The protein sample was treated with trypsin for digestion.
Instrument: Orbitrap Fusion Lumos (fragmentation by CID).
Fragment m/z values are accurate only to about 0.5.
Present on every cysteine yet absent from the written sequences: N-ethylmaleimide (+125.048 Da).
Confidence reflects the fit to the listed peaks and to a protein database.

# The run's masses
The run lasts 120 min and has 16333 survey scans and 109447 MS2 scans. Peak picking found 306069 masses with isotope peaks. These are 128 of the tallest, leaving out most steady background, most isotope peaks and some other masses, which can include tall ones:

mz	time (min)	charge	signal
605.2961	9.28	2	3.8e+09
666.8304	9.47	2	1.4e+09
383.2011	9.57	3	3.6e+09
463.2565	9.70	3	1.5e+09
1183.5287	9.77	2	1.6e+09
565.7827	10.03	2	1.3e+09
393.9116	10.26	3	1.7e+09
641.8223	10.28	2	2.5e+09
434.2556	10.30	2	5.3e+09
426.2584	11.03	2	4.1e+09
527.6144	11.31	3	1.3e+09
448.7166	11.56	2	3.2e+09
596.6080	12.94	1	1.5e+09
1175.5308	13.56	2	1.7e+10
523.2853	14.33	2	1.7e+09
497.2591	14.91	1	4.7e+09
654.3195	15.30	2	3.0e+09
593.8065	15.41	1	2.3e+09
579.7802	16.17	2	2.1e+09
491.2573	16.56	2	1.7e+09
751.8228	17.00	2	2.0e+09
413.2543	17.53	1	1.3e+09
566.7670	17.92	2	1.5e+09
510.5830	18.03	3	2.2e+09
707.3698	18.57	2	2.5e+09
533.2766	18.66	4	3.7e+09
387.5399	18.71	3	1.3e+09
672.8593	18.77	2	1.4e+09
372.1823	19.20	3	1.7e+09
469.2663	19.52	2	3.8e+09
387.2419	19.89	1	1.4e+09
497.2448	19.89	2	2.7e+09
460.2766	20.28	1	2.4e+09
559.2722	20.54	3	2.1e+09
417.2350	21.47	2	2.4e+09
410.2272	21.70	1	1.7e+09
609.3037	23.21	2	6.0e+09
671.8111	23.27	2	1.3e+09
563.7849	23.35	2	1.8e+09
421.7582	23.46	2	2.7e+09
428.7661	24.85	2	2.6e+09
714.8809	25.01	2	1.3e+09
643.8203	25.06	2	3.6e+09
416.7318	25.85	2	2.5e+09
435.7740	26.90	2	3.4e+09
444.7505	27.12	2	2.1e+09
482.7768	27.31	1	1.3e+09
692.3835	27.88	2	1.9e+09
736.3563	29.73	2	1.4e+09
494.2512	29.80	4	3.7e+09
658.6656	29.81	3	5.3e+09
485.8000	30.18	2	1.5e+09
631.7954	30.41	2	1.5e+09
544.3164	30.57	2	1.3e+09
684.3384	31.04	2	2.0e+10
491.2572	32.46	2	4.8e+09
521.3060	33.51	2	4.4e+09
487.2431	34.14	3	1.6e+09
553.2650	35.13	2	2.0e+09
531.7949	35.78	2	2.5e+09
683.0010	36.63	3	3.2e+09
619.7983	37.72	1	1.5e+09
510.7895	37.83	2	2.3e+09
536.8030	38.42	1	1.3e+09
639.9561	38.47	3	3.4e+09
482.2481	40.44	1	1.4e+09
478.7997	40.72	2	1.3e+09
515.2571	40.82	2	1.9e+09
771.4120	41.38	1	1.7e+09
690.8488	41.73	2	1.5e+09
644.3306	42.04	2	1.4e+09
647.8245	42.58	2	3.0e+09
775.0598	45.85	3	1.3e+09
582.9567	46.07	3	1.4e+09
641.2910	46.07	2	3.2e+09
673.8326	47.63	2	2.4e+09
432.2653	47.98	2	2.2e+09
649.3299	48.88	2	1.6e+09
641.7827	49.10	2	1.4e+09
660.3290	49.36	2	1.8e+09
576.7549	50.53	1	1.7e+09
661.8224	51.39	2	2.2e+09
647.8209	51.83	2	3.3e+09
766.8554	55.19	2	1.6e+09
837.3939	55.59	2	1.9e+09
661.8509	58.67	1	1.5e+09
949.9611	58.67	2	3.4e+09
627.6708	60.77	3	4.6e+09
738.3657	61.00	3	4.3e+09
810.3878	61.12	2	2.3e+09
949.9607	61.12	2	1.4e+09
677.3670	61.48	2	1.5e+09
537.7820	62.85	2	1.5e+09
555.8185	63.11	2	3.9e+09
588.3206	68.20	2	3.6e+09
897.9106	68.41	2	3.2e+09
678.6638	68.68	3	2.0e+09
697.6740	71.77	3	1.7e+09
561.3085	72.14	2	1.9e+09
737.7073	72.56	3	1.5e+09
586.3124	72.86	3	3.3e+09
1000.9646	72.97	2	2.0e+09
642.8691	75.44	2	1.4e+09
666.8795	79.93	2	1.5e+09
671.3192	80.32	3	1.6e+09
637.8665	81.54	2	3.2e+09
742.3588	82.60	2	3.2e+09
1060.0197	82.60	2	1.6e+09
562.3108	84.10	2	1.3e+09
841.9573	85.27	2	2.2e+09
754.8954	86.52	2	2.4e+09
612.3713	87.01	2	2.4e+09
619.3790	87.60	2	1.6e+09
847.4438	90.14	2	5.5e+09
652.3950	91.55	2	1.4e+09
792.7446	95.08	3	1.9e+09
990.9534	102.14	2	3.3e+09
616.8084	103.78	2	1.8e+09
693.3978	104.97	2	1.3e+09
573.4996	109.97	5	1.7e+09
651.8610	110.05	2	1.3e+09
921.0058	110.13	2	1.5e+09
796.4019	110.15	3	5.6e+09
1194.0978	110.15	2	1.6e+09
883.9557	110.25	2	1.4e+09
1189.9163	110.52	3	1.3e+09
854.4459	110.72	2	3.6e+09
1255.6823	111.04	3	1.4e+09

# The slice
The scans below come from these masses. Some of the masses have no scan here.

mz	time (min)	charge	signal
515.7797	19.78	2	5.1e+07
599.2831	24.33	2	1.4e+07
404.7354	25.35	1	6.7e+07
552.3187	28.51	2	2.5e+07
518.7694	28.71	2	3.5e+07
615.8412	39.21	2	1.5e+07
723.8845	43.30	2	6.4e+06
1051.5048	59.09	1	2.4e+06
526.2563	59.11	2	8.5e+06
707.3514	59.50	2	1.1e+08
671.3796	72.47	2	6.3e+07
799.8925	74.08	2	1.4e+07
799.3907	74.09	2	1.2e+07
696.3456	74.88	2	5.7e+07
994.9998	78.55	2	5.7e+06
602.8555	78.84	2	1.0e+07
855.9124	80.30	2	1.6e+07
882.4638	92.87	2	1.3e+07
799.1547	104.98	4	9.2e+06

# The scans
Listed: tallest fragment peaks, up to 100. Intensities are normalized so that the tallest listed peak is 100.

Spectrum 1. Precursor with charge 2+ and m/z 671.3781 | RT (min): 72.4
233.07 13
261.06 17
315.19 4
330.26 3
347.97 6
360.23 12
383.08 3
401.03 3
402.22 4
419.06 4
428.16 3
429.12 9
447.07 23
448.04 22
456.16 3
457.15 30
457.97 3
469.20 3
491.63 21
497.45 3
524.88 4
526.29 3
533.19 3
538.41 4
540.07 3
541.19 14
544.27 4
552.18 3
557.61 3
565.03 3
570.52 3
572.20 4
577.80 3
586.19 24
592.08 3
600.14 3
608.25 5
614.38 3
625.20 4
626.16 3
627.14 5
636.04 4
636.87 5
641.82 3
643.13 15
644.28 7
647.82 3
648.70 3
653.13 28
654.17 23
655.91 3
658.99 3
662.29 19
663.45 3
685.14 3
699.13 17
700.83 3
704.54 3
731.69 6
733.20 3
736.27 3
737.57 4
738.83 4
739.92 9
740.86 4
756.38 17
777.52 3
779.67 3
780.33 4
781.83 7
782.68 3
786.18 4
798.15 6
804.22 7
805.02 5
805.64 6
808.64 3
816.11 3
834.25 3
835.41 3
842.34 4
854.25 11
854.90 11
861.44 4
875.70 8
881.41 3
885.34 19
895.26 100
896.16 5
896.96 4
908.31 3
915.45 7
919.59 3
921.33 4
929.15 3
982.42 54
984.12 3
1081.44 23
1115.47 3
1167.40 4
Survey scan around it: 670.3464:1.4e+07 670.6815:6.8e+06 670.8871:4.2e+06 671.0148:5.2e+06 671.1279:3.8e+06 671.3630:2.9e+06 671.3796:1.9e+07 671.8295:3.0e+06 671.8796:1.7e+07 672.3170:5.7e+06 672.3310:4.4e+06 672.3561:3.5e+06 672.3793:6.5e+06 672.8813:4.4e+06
Rank 1: FLVSPVLEPNAR
Confidence: confident, 99%
Matched peaks:
* 233.07 = a2
* 261.06 = b2
* 360.23 = y3 or b3
* 429.12 = b4-H2O
* 447.07 = b4
* 457.15 = y4
* 457.97 = y4 M+1
* 491.63 = y9++
* 541.19 = y10++
* 544.27 = b5
* 586.19 = y5
* 625.20 = b6-H2O
* 643.13 = b6
* 644.28 = b6 M+1
* 662.29 = p-H2O++
* 699.13 = y6
* 756.38 = b7
* 780.33 = y7-H2O
* 885.34 = b8
* 895.26 = y8
* 896.16 = y8 M+1
* 982.42 = y9
* 1081.44 = y10

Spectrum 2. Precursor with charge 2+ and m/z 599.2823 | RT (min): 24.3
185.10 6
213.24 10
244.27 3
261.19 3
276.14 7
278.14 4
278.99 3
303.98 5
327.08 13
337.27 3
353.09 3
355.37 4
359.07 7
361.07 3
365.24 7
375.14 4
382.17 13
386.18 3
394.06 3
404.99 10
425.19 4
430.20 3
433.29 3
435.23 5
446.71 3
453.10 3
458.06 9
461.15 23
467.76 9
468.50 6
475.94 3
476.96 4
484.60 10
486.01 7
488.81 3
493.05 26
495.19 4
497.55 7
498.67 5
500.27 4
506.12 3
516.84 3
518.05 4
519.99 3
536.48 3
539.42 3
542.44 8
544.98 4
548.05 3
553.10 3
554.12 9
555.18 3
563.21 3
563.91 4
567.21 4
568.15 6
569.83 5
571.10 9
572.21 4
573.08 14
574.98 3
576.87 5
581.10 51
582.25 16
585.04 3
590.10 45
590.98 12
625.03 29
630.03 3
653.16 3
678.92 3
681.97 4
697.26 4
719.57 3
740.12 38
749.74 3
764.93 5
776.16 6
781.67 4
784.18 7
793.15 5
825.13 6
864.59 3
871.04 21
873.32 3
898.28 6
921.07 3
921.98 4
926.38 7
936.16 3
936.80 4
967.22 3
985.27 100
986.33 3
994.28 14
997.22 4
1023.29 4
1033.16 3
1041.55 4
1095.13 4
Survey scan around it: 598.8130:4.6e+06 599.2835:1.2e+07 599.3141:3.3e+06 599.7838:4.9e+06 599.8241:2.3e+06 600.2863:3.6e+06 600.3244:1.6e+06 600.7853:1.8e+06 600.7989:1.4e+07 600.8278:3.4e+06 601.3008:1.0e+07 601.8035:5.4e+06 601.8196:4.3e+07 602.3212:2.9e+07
Rank 1: LVNMDGYETR
Confidence: confident, 99%
Matched peaks:
* 276.14 = y2
* 327.08 = b3
* 404.99 = y3
* 458.06 = b4
* 493.05 = y8++
* 542.44 = y9++
* 568.15 = y4
* 573.08 = b5
* 590.10 = p-H2O++
* 625.03 = y5
* 630.03 = b6
* 740.12 = y6
* 776.16 = b7-NH3
* 793.15 = b7
* 871.04 = y7
* 967.22 = y8-H2O
* 985.27 = y8
* 986.33 = y8 M+1
* 1023.29 = b9

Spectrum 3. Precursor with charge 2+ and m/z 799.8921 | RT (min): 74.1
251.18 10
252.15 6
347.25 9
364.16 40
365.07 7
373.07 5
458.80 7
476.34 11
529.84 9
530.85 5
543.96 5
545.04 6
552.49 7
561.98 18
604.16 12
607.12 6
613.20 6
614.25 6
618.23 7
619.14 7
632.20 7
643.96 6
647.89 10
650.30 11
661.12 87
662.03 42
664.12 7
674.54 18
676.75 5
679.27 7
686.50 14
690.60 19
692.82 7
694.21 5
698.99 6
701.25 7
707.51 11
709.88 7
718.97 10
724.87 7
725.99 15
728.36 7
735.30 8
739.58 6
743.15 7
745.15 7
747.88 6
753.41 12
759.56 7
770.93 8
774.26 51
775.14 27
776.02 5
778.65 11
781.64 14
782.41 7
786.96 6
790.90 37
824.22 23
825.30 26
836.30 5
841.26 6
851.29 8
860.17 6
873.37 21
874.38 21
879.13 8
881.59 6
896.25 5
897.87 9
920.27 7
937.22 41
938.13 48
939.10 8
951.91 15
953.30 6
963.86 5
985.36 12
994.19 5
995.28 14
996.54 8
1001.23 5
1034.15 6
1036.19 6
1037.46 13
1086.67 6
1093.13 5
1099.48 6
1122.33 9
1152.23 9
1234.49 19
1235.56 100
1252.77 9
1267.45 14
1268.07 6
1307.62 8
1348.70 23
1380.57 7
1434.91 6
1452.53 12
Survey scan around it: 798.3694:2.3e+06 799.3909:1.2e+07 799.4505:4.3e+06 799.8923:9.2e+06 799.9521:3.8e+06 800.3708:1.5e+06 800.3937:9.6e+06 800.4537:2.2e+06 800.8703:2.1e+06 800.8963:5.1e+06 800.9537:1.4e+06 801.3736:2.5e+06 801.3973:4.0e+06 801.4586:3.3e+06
Rank 1: AFLDDYVIGQEEAK picked at isotope +1
Confidence: confident, 99%
Matched peaks:
* 561.98 = b5
* 604.16 = y5
* 661.12 = y6
* 662.03 = y6 M+1
* 774.26 = y7
* 775.14 = y7 M+1
* 824.22 = b7
* 873.37 = y8
* 937.22 = b8
* 994.19 = b9
* 1122.33 = b10
* 1234.49 = b11-NH3
* 1380.57 = b12

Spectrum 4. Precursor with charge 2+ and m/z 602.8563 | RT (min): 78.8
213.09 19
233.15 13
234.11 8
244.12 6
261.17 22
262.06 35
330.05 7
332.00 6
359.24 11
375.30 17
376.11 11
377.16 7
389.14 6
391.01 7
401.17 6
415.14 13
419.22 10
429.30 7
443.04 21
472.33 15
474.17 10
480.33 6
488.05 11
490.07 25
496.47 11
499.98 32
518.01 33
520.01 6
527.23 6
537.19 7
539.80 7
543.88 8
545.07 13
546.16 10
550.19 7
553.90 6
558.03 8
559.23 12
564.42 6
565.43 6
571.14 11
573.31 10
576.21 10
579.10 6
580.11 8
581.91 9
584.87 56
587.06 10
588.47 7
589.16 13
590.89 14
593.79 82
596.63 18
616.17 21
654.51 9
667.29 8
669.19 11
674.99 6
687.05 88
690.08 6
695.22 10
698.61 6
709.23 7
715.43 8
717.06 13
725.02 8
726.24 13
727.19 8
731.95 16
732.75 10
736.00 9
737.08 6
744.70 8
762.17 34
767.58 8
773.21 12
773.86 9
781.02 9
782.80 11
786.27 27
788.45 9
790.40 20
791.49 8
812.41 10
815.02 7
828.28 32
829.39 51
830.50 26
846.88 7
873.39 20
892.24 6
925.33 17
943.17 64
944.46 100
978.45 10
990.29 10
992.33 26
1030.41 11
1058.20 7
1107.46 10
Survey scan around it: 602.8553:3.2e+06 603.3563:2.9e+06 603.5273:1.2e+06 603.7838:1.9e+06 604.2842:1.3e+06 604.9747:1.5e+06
Rank 1: LSMEKKLLSR
Confidence: likely, 80%
Alternative assignments: another sequence or form (unlikely, 20%)
Matched peaks:
* 244.12 = y2-H2O
* 262.06 = y2
* 332.00 = b3
* 375.30 = y3
* 443.04 = b4-H2O
* 488.05 = y4
* 571.14 = b5-H2O
* 589.16 = b5
* 593.79 = p-H2O++
* 616.17 = y5
* 812.41 = b7-H2O
* 873.39 = y7
* 1030.41 = b9

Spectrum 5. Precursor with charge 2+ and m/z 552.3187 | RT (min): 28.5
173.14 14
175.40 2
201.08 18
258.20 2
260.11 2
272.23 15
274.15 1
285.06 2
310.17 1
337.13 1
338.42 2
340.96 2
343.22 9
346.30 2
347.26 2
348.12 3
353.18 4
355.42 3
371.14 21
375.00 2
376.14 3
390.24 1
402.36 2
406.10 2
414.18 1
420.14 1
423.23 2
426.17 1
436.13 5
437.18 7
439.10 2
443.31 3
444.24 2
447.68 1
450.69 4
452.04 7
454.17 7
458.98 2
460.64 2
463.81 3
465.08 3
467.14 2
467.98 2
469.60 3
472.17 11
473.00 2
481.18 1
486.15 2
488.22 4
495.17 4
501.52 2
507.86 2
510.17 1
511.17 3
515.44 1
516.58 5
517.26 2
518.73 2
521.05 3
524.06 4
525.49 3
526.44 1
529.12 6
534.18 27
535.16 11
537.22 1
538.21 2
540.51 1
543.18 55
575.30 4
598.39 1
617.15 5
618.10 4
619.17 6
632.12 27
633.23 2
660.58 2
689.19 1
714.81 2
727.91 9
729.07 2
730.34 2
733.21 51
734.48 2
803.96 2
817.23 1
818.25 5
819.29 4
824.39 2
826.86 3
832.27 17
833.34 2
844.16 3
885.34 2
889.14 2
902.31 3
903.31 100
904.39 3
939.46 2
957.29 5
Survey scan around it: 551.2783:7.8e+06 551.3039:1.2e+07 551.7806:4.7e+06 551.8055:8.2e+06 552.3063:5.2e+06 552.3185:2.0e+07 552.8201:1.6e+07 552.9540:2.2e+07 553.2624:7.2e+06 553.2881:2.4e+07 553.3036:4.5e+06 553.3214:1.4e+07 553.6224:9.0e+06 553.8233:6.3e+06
Rank 1: TVAVTGSEVLK
Confidence: confident, 99%
Matched peaks:
* 173.14 = a2
* 201.08 = b2
* 272.23 = b3
* 343.22 = a4
* 353.18 = b4-H2O
* 371.14 = b4
* 454.17 = b5-H2O
* 472.17 = b5
* 473.00 = b5 M+1
* 488.22 = y4
* 511.17 = b6-H2O
* 529.12 = b6
* 543.18 = p-H2O++
* 575.30 = y5
* 632.12 = y6
* 633.23 = y6 M+1
* 733.21 = y7
* 832.27 = y8
* 833.34 = y8 M+1
* 844.16 = b9
* 903.31 = y9
* 904.39 = y9 M+1
* 939.46 = b10-H2O
* 957.29 = b10

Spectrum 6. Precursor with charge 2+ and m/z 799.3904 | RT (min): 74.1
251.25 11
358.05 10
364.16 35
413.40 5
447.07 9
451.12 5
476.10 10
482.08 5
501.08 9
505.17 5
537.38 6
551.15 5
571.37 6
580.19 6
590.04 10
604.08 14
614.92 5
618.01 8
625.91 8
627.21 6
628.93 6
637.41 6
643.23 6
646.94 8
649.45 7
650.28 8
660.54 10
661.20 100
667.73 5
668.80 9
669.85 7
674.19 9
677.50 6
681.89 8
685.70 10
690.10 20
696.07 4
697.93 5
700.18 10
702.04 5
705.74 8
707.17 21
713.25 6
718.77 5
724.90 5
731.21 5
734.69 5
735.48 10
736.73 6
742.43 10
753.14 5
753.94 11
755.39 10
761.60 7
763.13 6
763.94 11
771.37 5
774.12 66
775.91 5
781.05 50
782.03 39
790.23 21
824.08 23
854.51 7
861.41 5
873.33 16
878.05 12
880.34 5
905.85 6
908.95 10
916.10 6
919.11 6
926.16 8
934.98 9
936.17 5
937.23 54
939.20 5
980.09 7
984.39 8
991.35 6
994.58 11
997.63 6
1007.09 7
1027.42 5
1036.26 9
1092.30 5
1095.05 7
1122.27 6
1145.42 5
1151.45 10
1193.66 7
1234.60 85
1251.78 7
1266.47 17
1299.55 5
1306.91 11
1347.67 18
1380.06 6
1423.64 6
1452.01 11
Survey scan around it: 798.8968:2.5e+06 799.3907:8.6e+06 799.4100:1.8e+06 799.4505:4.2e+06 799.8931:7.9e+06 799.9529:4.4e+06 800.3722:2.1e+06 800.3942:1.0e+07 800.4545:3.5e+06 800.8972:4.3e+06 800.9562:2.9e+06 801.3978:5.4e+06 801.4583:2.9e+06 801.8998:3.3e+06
Rank 1: AFLDDYVIGQEEAK
Confidence: confident, 99%
Matched peaks:
* 447.07 = b4
* 476.10 = y4
* 604.08 = y5
* 643.23 = y6-H2O
* 661.20 = y6
* 707.17 = b6-H2O
* 763.94 = y13++
* 774.12 = y7
* 790.23 = p-H2O++
* 824.08 = b7
* 873.33 = y8
* 937.23 = b8
* 994.58 = b9
* 1036.26 = y9
* 1151.45 = y10
* 1266.47 = y11

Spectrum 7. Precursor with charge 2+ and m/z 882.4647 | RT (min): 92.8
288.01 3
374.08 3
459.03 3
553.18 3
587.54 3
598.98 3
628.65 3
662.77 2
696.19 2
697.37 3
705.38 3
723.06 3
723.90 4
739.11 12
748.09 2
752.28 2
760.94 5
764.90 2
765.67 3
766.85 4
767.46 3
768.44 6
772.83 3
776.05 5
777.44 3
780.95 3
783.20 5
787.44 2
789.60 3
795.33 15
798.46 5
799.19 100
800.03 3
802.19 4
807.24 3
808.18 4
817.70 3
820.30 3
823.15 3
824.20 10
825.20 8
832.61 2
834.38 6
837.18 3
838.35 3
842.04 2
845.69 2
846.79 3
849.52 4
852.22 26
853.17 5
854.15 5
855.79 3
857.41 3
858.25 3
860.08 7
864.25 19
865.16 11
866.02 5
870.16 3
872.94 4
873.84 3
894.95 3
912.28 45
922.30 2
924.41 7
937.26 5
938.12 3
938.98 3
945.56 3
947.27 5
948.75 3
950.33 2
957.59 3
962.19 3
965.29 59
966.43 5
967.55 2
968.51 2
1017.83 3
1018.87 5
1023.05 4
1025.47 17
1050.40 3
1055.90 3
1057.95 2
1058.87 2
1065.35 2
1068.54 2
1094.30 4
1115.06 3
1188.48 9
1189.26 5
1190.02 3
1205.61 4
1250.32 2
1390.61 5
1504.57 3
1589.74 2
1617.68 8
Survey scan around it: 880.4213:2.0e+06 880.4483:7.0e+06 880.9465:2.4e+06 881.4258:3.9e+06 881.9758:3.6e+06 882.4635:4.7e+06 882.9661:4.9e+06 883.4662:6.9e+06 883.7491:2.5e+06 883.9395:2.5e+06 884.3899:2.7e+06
Rank 1: FVAEEYILPDNVNIK
Confidence: confident, 99%
Matched peaks:
* 374.08 = y3
* 739.11 = b6
* 799.19 = y7
* 800.03 = y7 M+1
* 824.20 = a7
* 852.22 = b7
* 853.17 = b7 M+1
* 912.28 = y8
* 947.27 = b8-H2O
* 965.29 = b8
* 966.43 = b8 M+1
* 1025.47 = y9
* 1188.48 = y10
* 1390.61 = b12
* 1504.57 = b13
* 1617.68 = b14

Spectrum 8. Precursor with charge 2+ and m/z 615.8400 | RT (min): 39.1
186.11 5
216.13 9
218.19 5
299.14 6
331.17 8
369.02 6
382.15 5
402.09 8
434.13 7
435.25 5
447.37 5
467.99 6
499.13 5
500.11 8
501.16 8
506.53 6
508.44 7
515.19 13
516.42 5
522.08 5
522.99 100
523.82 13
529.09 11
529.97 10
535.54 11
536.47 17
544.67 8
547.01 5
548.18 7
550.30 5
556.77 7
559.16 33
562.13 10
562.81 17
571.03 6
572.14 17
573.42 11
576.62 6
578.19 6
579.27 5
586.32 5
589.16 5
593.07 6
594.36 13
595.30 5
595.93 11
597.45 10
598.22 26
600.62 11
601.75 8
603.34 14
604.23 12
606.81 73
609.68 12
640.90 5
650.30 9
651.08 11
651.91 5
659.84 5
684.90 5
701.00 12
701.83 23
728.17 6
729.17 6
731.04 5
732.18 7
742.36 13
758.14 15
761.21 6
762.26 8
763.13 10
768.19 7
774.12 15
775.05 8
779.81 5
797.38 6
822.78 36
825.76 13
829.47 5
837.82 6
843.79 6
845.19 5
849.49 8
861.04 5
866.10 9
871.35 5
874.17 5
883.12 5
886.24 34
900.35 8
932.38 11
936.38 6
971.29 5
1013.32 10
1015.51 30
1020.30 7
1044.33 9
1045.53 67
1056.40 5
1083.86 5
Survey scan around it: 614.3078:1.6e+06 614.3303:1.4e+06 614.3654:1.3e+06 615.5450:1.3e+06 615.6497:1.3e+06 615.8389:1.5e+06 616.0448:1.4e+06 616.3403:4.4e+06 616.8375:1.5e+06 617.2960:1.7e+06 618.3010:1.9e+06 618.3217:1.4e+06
Rank 1: NTEGSGLGLAIAK
Confidence: confident, 98%
Matched peaks:
* 216.13 = b2
* 218.19 = y2
* 331.17 = y3
* 402.09 = y4 or b4
* 515.19 = y5
* 529.09 = b6-NH3
* 559.16 = y12++
* 572.14 = y6
* 606.81 = p-H2O++
* 742.36 = y8
* 886.24 = y10
* 900.35 = b10
* 1013.32 = b11
* 1015.51 = y11

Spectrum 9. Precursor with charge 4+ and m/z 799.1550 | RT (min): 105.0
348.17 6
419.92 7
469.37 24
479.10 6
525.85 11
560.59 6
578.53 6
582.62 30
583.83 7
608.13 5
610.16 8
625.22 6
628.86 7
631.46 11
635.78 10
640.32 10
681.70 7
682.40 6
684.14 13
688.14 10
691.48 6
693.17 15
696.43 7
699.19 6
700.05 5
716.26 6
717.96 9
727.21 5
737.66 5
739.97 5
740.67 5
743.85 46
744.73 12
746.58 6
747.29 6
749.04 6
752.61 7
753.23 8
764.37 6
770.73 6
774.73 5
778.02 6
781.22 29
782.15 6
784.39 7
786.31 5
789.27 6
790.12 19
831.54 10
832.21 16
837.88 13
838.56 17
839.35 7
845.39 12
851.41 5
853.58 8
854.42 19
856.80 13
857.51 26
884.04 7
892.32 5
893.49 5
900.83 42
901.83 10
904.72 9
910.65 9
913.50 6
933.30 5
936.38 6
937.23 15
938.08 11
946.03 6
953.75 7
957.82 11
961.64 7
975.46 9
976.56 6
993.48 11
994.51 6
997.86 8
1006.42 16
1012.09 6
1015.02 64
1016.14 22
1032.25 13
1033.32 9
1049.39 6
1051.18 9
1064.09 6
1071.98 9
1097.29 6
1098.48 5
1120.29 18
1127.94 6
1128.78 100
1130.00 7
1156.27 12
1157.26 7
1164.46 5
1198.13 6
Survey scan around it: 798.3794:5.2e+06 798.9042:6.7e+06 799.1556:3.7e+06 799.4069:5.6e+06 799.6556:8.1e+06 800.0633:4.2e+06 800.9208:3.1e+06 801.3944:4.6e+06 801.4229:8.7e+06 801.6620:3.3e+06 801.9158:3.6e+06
Rank 1: HDIIMNNVNIDLSNITDDAQRPSALDIGK picked at isotope +1
Confidence: confident, 99%
Matched peaks:
* 348.17 = b3-H2O
* 469.37 = b8++
* 582.62 = b10++
* 610.16 = b5
* 640.32 = b11++
* 743.85 = y14++
* 838.56 = b7
* 857.51 = y16++
* 900.83 = y17++
* 904.72 = b16++
* 957.82 = y18++
* 1015.02 = y19++
* 1071.98 = y20++
* 1128.78 = y21++
* 1164.46 = b10

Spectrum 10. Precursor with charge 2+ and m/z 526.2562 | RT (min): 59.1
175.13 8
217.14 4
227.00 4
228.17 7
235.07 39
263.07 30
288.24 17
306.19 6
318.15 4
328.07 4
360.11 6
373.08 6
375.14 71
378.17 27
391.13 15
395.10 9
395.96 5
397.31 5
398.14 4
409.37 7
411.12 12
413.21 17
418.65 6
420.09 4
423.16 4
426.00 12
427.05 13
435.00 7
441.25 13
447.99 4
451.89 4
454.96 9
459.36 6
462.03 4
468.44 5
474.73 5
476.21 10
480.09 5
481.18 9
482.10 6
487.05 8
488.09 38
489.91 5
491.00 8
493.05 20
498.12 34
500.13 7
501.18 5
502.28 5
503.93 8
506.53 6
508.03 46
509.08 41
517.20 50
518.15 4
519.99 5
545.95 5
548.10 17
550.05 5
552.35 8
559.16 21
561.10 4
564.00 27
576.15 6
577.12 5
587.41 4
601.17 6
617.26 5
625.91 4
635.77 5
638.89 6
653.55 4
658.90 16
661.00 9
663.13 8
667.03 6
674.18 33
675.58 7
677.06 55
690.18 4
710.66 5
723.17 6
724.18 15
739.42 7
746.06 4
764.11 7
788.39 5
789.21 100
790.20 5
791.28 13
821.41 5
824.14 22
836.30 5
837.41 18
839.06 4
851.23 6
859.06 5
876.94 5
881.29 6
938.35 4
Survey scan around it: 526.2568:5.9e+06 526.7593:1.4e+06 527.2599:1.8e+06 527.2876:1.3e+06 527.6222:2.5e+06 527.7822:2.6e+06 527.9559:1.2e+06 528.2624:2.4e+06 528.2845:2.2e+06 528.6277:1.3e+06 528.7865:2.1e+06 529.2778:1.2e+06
Rank 1: DFDDALSIR
Confidence: confident, 99%
Matched peaks:
* 175.13 = y1
* 235.07 = a2
* 263.07 = b2
* 288.24 = y2
* 375.14 = y3
* 378.17 = b3
* 395.10 = y7++
* 488.09 = y4
* 493.05 = b4
* 517.20 = p-H2O++
* 545.95 = b5-H2O
* 559.16 = y5
* 564.00 = b5
* 674.18 = y6
* 677.06 = b6
* 746.06 = b7-H2O
* 764.11 = b7
* 789.21 = y7
* 790.20 = y7 M+1

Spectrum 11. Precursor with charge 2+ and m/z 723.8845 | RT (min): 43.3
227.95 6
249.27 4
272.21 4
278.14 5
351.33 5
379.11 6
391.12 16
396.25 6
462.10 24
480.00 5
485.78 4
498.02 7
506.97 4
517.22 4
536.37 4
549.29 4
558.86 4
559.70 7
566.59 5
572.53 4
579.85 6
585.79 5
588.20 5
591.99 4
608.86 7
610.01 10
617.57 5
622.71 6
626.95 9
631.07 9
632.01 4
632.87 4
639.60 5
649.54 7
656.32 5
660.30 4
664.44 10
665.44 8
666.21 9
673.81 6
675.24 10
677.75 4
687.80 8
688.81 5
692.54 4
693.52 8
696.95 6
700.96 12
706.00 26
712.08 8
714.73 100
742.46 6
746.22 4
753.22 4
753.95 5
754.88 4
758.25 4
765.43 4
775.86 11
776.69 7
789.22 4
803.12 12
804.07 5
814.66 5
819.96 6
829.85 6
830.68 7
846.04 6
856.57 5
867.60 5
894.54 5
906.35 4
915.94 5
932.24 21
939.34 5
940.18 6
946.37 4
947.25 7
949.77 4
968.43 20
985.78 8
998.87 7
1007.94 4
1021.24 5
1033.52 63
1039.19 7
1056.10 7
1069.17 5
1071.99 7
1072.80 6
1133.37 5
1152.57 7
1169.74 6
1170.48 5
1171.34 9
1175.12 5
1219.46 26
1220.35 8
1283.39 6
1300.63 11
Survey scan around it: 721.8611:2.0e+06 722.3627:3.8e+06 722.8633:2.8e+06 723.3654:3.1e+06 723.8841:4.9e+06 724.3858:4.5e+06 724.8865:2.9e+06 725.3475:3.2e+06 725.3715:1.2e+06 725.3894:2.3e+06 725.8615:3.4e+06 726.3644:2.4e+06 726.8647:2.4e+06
Rank 1: QVSVTEQNVALMK
Confidence: confident, 99%
Matched peaks:
* 227.95 = b2
* 278.14 = y2
* 391.12 = y3
* 462.10 = y4
* 610.01 = y11++
* 675.24 = y6
* 714.73 = p-H2O++
* 803.12 = y7
* 804.07 = y7 M+1
* 932.24 = y8
* 968.43 = b9-NH3
* 1033.52 = y9
* 1219.46 = y11
* 1220.35 = y11 M+1
* 1300.63 = b12 or y12-H2O

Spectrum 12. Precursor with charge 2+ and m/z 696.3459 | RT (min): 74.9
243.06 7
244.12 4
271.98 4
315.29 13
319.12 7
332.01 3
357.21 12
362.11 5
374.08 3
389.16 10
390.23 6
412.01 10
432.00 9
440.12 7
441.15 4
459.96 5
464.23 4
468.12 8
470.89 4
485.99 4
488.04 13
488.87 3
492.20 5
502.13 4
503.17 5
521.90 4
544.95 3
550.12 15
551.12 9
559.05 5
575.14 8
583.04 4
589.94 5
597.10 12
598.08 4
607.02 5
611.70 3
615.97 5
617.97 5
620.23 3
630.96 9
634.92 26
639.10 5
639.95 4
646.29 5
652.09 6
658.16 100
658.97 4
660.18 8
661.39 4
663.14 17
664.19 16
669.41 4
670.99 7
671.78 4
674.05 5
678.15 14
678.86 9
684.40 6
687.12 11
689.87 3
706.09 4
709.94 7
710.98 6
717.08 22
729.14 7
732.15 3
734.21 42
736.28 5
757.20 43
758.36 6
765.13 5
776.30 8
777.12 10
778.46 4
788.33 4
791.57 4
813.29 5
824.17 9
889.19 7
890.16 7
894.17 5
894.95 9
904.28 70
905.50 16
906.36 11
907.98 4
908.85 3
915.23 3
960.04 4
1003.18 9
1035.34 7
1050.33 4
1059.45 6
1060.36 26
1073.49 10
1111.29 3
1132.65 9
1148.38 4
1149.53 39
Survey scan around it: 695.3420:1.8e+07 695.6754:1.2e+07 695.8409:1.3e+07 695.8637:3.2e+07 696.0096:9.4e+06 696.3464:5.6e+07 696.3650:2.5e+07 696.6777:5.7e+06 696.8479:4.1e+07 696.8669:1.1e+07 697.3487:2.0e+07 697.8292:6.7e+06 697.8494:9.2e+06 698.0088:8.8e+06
Rank 1: LENMFVPEIGDK
Confidence: confident, 99%
Matched peaks:
* 243.06 = b2
* 319.12 = y3
* 357.21 = b3
* 432.00 = y4
* 488.04 = b4
* 488.87 = b4 M+1
* 634.92 = b5
* 658.16 = y6
* 658.97 = y6 M+1
* 687.12 = p-H2O++
* 717.08 = b6-NH3
* 734.21 = b6
* 757.20 = y7
* 758.36 = y7 M+1
* 813.29 = b7-H2O
* 904.28 = y8
* 1035.34 = y9
* 1073.49 = b9
* 1149.53 = y10

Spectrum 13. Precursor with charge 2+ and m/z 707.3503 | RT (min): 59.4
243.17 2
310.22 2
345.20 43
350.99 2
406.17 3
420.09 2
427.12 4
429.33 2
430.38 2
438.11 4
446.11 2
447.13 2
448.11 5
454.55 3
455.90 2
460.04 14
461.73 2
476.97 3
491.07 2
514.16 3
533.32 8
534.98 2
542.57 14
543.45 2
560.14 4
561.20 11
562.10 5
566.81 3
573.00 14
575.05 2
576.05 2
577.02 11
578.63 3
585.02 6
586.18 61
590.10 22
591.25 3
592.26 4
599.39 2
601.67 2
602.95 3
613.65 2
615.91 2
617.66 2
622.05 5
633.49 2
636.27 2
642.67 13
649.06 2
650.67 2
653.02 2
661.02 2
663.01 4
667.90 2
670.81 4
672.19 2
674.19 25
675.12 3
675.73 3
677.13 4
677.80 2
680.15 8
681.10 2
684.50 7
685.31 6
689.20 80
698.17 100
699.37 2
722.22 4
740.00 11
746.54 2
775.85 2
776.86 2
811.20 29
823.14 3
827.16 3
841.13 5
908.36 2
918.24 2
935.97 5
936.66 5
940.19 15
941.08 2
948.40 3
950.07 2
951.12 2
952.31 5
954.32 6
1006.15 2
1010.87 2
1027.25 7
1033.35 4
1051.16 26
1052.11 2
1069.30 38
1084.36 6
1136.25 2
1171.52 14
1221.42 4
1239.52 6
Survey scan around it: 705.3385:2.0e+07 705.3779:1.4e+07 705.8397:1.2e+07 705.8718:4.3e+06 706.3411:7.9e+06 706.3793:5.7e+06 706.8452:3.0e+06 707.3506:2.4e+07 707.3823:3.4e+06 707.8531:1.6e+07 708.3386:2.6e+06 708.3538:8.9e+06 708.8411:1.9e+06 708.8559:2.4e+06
Rank 1: ELSGSEHTIDGIR
Confidence: confident, 99%
Matched peaks:
* 345.20 = y3
* 446.11 = a5
* 460.04 = y4
* 542.57 = y10++
* 573.00 = y5
* 577.02 = y11-H2O++
* 585.02 = b6-H2O
* 586.18 = y11++
* 602.95 = b6
* 642.67 = y12++
* 674.19 = y6
* 675.12 = y6 M+1
* 698.17 = p-H2O++
* 722.22 = b7-H2O
* 740.00 = b7
* 811.20 = y7
* 823.14 = b8-H2O
* 841.13 = b8
* 940.19 = y8
* 941.08 = y8 M+1
* 954.32 = b9
* 1027.25 = y9
* 1051.16 = b10-H2O
* 1052.11 = b10-H2O M+1
* 1069.30 = b10
* 1084.36 = y10
* 1171.52 = y11
* 1221.42 = b12-H2O
* 1239.52 = b12

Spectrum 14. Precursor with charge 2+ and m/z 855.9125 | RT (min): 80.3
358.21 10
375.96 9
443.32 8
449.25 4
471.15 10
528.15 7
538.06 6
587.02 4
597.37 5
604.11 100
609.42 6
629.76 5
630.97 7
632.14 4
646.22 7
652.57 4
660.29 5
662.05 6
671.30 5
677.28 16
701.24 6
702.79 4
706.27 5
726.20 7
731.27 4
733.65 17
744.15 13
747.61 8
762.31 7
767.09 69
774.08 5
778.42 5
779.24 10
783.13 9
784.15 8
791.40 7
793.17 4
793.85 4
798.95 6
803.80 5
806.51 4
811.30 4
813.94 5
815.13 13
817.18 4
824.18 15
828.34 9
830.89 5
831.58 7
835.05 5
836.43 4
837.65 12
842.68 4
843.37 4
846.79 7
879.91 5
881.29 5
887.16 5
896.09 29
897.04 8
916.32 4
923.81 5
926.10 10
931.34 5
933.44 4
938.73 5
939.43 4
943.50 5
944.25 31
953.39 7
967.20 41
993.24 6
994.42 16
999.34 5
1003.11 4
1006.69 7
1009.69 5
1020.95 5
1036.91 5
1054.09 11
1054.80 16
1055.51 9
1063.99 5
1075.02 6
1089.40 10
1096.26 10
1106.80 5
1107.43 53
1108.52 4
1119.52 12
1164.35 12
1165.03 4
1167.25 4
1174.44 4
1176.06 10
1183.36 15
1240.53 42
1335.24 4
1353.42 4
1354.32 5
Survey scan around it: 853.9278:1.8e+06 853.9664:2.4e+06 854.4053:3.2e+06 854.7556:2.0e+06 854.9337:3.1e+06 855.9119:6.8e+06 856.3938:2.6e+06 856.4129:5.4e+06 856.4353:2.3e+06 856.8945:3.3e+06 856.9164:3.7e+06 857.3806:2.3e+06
Rank 1: MLLLGSEAEYPMSGGR
Confidence: confident, 99%
Matched peaks:
* 358.21 = b3
* 375.96 = y4
* 471.15 = b4
* 528.15 = b5
* 604.11 = y6
* 677.28 = y13++
* 726.20 = b7-H2O
* 733.65 = y14++
* 744.15 = b7
* 767.09 = y7
* 815.13 = b8
* 896.09 = y8
* 897.04 = y8 M+1
* 944.25 = b9
* 967.20 = y9
* 1089.40 = b10-H2O
* 1096.26 = y10
* 1107.43 = b10
* 1108.52 = b10 M+1
* 1183.36 = y11
* 1240.53 = y12
* 1353.42 = y13

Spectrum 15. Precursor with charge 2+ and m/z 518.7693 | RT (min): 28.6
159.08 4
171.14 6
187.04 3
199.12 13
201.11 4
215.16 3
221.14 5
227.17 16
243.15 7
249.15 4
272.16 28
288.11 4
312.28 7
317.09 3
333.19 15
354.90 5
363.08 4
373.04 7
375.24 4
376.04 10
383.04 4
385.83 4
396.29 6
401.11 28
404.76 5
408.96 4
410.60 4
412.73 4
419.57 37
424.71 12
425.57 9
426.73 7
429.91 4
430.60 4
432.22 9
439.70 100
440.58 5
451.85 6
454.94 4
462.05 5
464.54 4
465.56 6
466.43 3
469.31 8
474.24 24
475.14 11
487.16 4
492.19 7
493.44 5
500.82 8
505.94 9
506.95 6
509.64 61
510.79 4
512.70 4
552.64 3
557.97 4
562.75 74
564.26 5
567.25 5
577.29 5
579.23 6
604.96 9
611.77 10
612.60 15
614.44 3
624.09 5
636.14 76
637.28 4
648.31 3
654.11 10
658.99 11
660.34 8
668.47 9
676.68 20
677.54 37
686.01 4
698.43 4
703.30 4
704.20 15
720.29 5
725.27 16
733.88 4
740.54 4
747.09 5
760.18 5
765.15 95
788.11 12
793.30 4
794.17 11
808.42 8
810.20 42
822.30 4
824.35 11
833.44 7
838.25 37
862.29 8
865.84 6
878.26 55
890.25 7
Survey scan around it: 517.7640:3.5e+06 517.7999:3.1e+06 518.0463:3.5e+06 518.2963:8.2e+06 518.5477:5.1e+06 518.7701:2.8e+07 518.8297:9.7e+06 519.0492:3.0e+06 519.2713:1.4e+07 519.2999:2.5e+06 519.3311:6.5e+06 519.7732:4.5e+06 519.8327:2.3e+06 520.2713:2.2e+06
Rank 1: SAIEGFVGEK
Confidence: confident, 99%
Matched peaks:
* 272.16 = b3
* 333.19 = y3
* 373.04 = a4
* 401.11 = b4
* 432.22 = y4
* 439.70 = y8++
* 509.64 = p-H2O++
* 579.23 = y5
* 604.96 = b6
* 636.14 = y6
* 637.28 = y6 M+1
* 704.20 = b7
* 765.15 = y7
* 878.26 = y8
* 890.25 = b9

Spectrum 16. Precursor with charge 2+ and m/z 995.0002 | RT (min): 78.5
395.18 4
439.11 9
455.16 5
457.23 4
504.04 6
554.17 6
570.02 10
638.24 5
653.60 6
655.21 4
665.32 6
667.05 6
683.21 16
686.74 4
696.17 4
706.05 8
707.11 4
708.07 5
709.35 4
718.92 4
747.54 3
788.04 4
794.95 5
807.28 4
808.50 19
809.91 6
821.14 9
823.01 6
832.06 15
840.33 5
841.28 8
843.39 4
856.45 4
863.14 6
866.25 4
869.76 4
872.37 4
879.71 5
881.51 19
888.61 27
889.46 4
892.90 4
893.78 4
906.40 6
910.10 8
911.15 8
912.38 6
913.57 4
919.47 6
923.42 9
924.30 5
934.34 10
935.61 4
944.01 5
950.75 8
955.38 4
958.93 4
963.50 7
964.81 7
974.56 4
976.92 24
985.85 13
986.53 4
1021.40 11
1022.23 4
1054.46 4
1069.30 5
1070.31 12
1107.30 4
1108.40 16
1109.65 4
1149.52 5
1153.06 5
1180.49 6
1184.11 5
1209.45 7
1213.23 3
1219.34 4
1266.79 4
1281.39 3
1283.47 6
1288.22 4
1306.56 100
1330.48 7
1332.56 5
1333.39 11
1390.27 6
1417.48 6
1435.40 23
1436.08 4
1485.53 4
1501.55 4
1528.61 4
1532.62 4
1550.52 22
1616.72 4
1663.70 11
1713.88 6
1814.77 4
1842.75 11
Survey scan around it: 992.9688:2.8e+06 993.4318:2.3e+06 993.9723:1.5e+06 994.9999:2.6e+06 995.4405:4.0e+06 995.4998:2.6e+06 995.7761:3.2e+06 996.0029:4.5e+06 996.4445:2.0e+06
Rank 1: VLILDEPTSSLDDSEVEK
Confidence: confident, 99%
Matched peaks:
* 439.11 = b4
* 504.04 = y4
* 554.17 = b5
* 655.21 = a6
* 665.32 = b6-H2O
* 683.21 = b6
* 821.14 = y7
* 881.51 = b8
* 934.34 = y8
* 985.85 = p-H2O++
* 1021.40 = y9
* 1022.23 = y9 M+1
* 1108.40 = y10
* 1209.45 = y11
* 1283.47 = b12
* 1306.56 = y12
* 1417.48 = y13-H2O
* 1435.40 = y13
* 1485.53 = b14
* 1532.62 = y14-H2O
* 1550.52 = y14
* 1663.70 = y15
* 1713.88 = b16
* 1842.75 = b17

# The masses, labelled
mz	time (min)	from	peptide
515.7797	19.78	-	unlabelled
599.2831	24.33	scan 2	LVNMDGYETR
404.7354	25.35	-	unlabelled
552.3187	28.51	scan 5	TVAVTGSEVLK
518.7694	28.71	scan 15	SAIEGFVGEK
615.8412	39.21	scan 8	NTEGSGLGLAIAK
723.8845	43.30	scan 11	QVSVTEQNVALMK
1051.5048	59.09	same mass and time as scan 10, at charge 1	DFDDALSIR
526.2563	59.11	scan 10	DFDDALSIR
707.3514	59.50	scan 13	ELSGSEHTIDGIR
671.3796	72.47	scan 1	FLVSPVLEPNAR
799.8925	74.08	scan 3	AFLDDYVIGQEEAK picked at isotope +1
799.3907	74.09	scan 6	AFLDDYVIGQEEAK
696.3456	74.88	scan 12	LENMFVPEIGDK
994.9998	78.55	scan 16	VLILDEPTSSLDDSEVEK
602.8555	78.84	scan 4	LSMEKKLLSR (uncertain)
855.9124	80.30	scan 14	MLLLGSEAEYPMSGGR
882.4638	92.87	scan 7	FVAEEYILPDNVNIK
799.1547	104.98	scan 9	HDIIMNNVNIDLSNITDDAQRPSALDIGK picked at isotope +1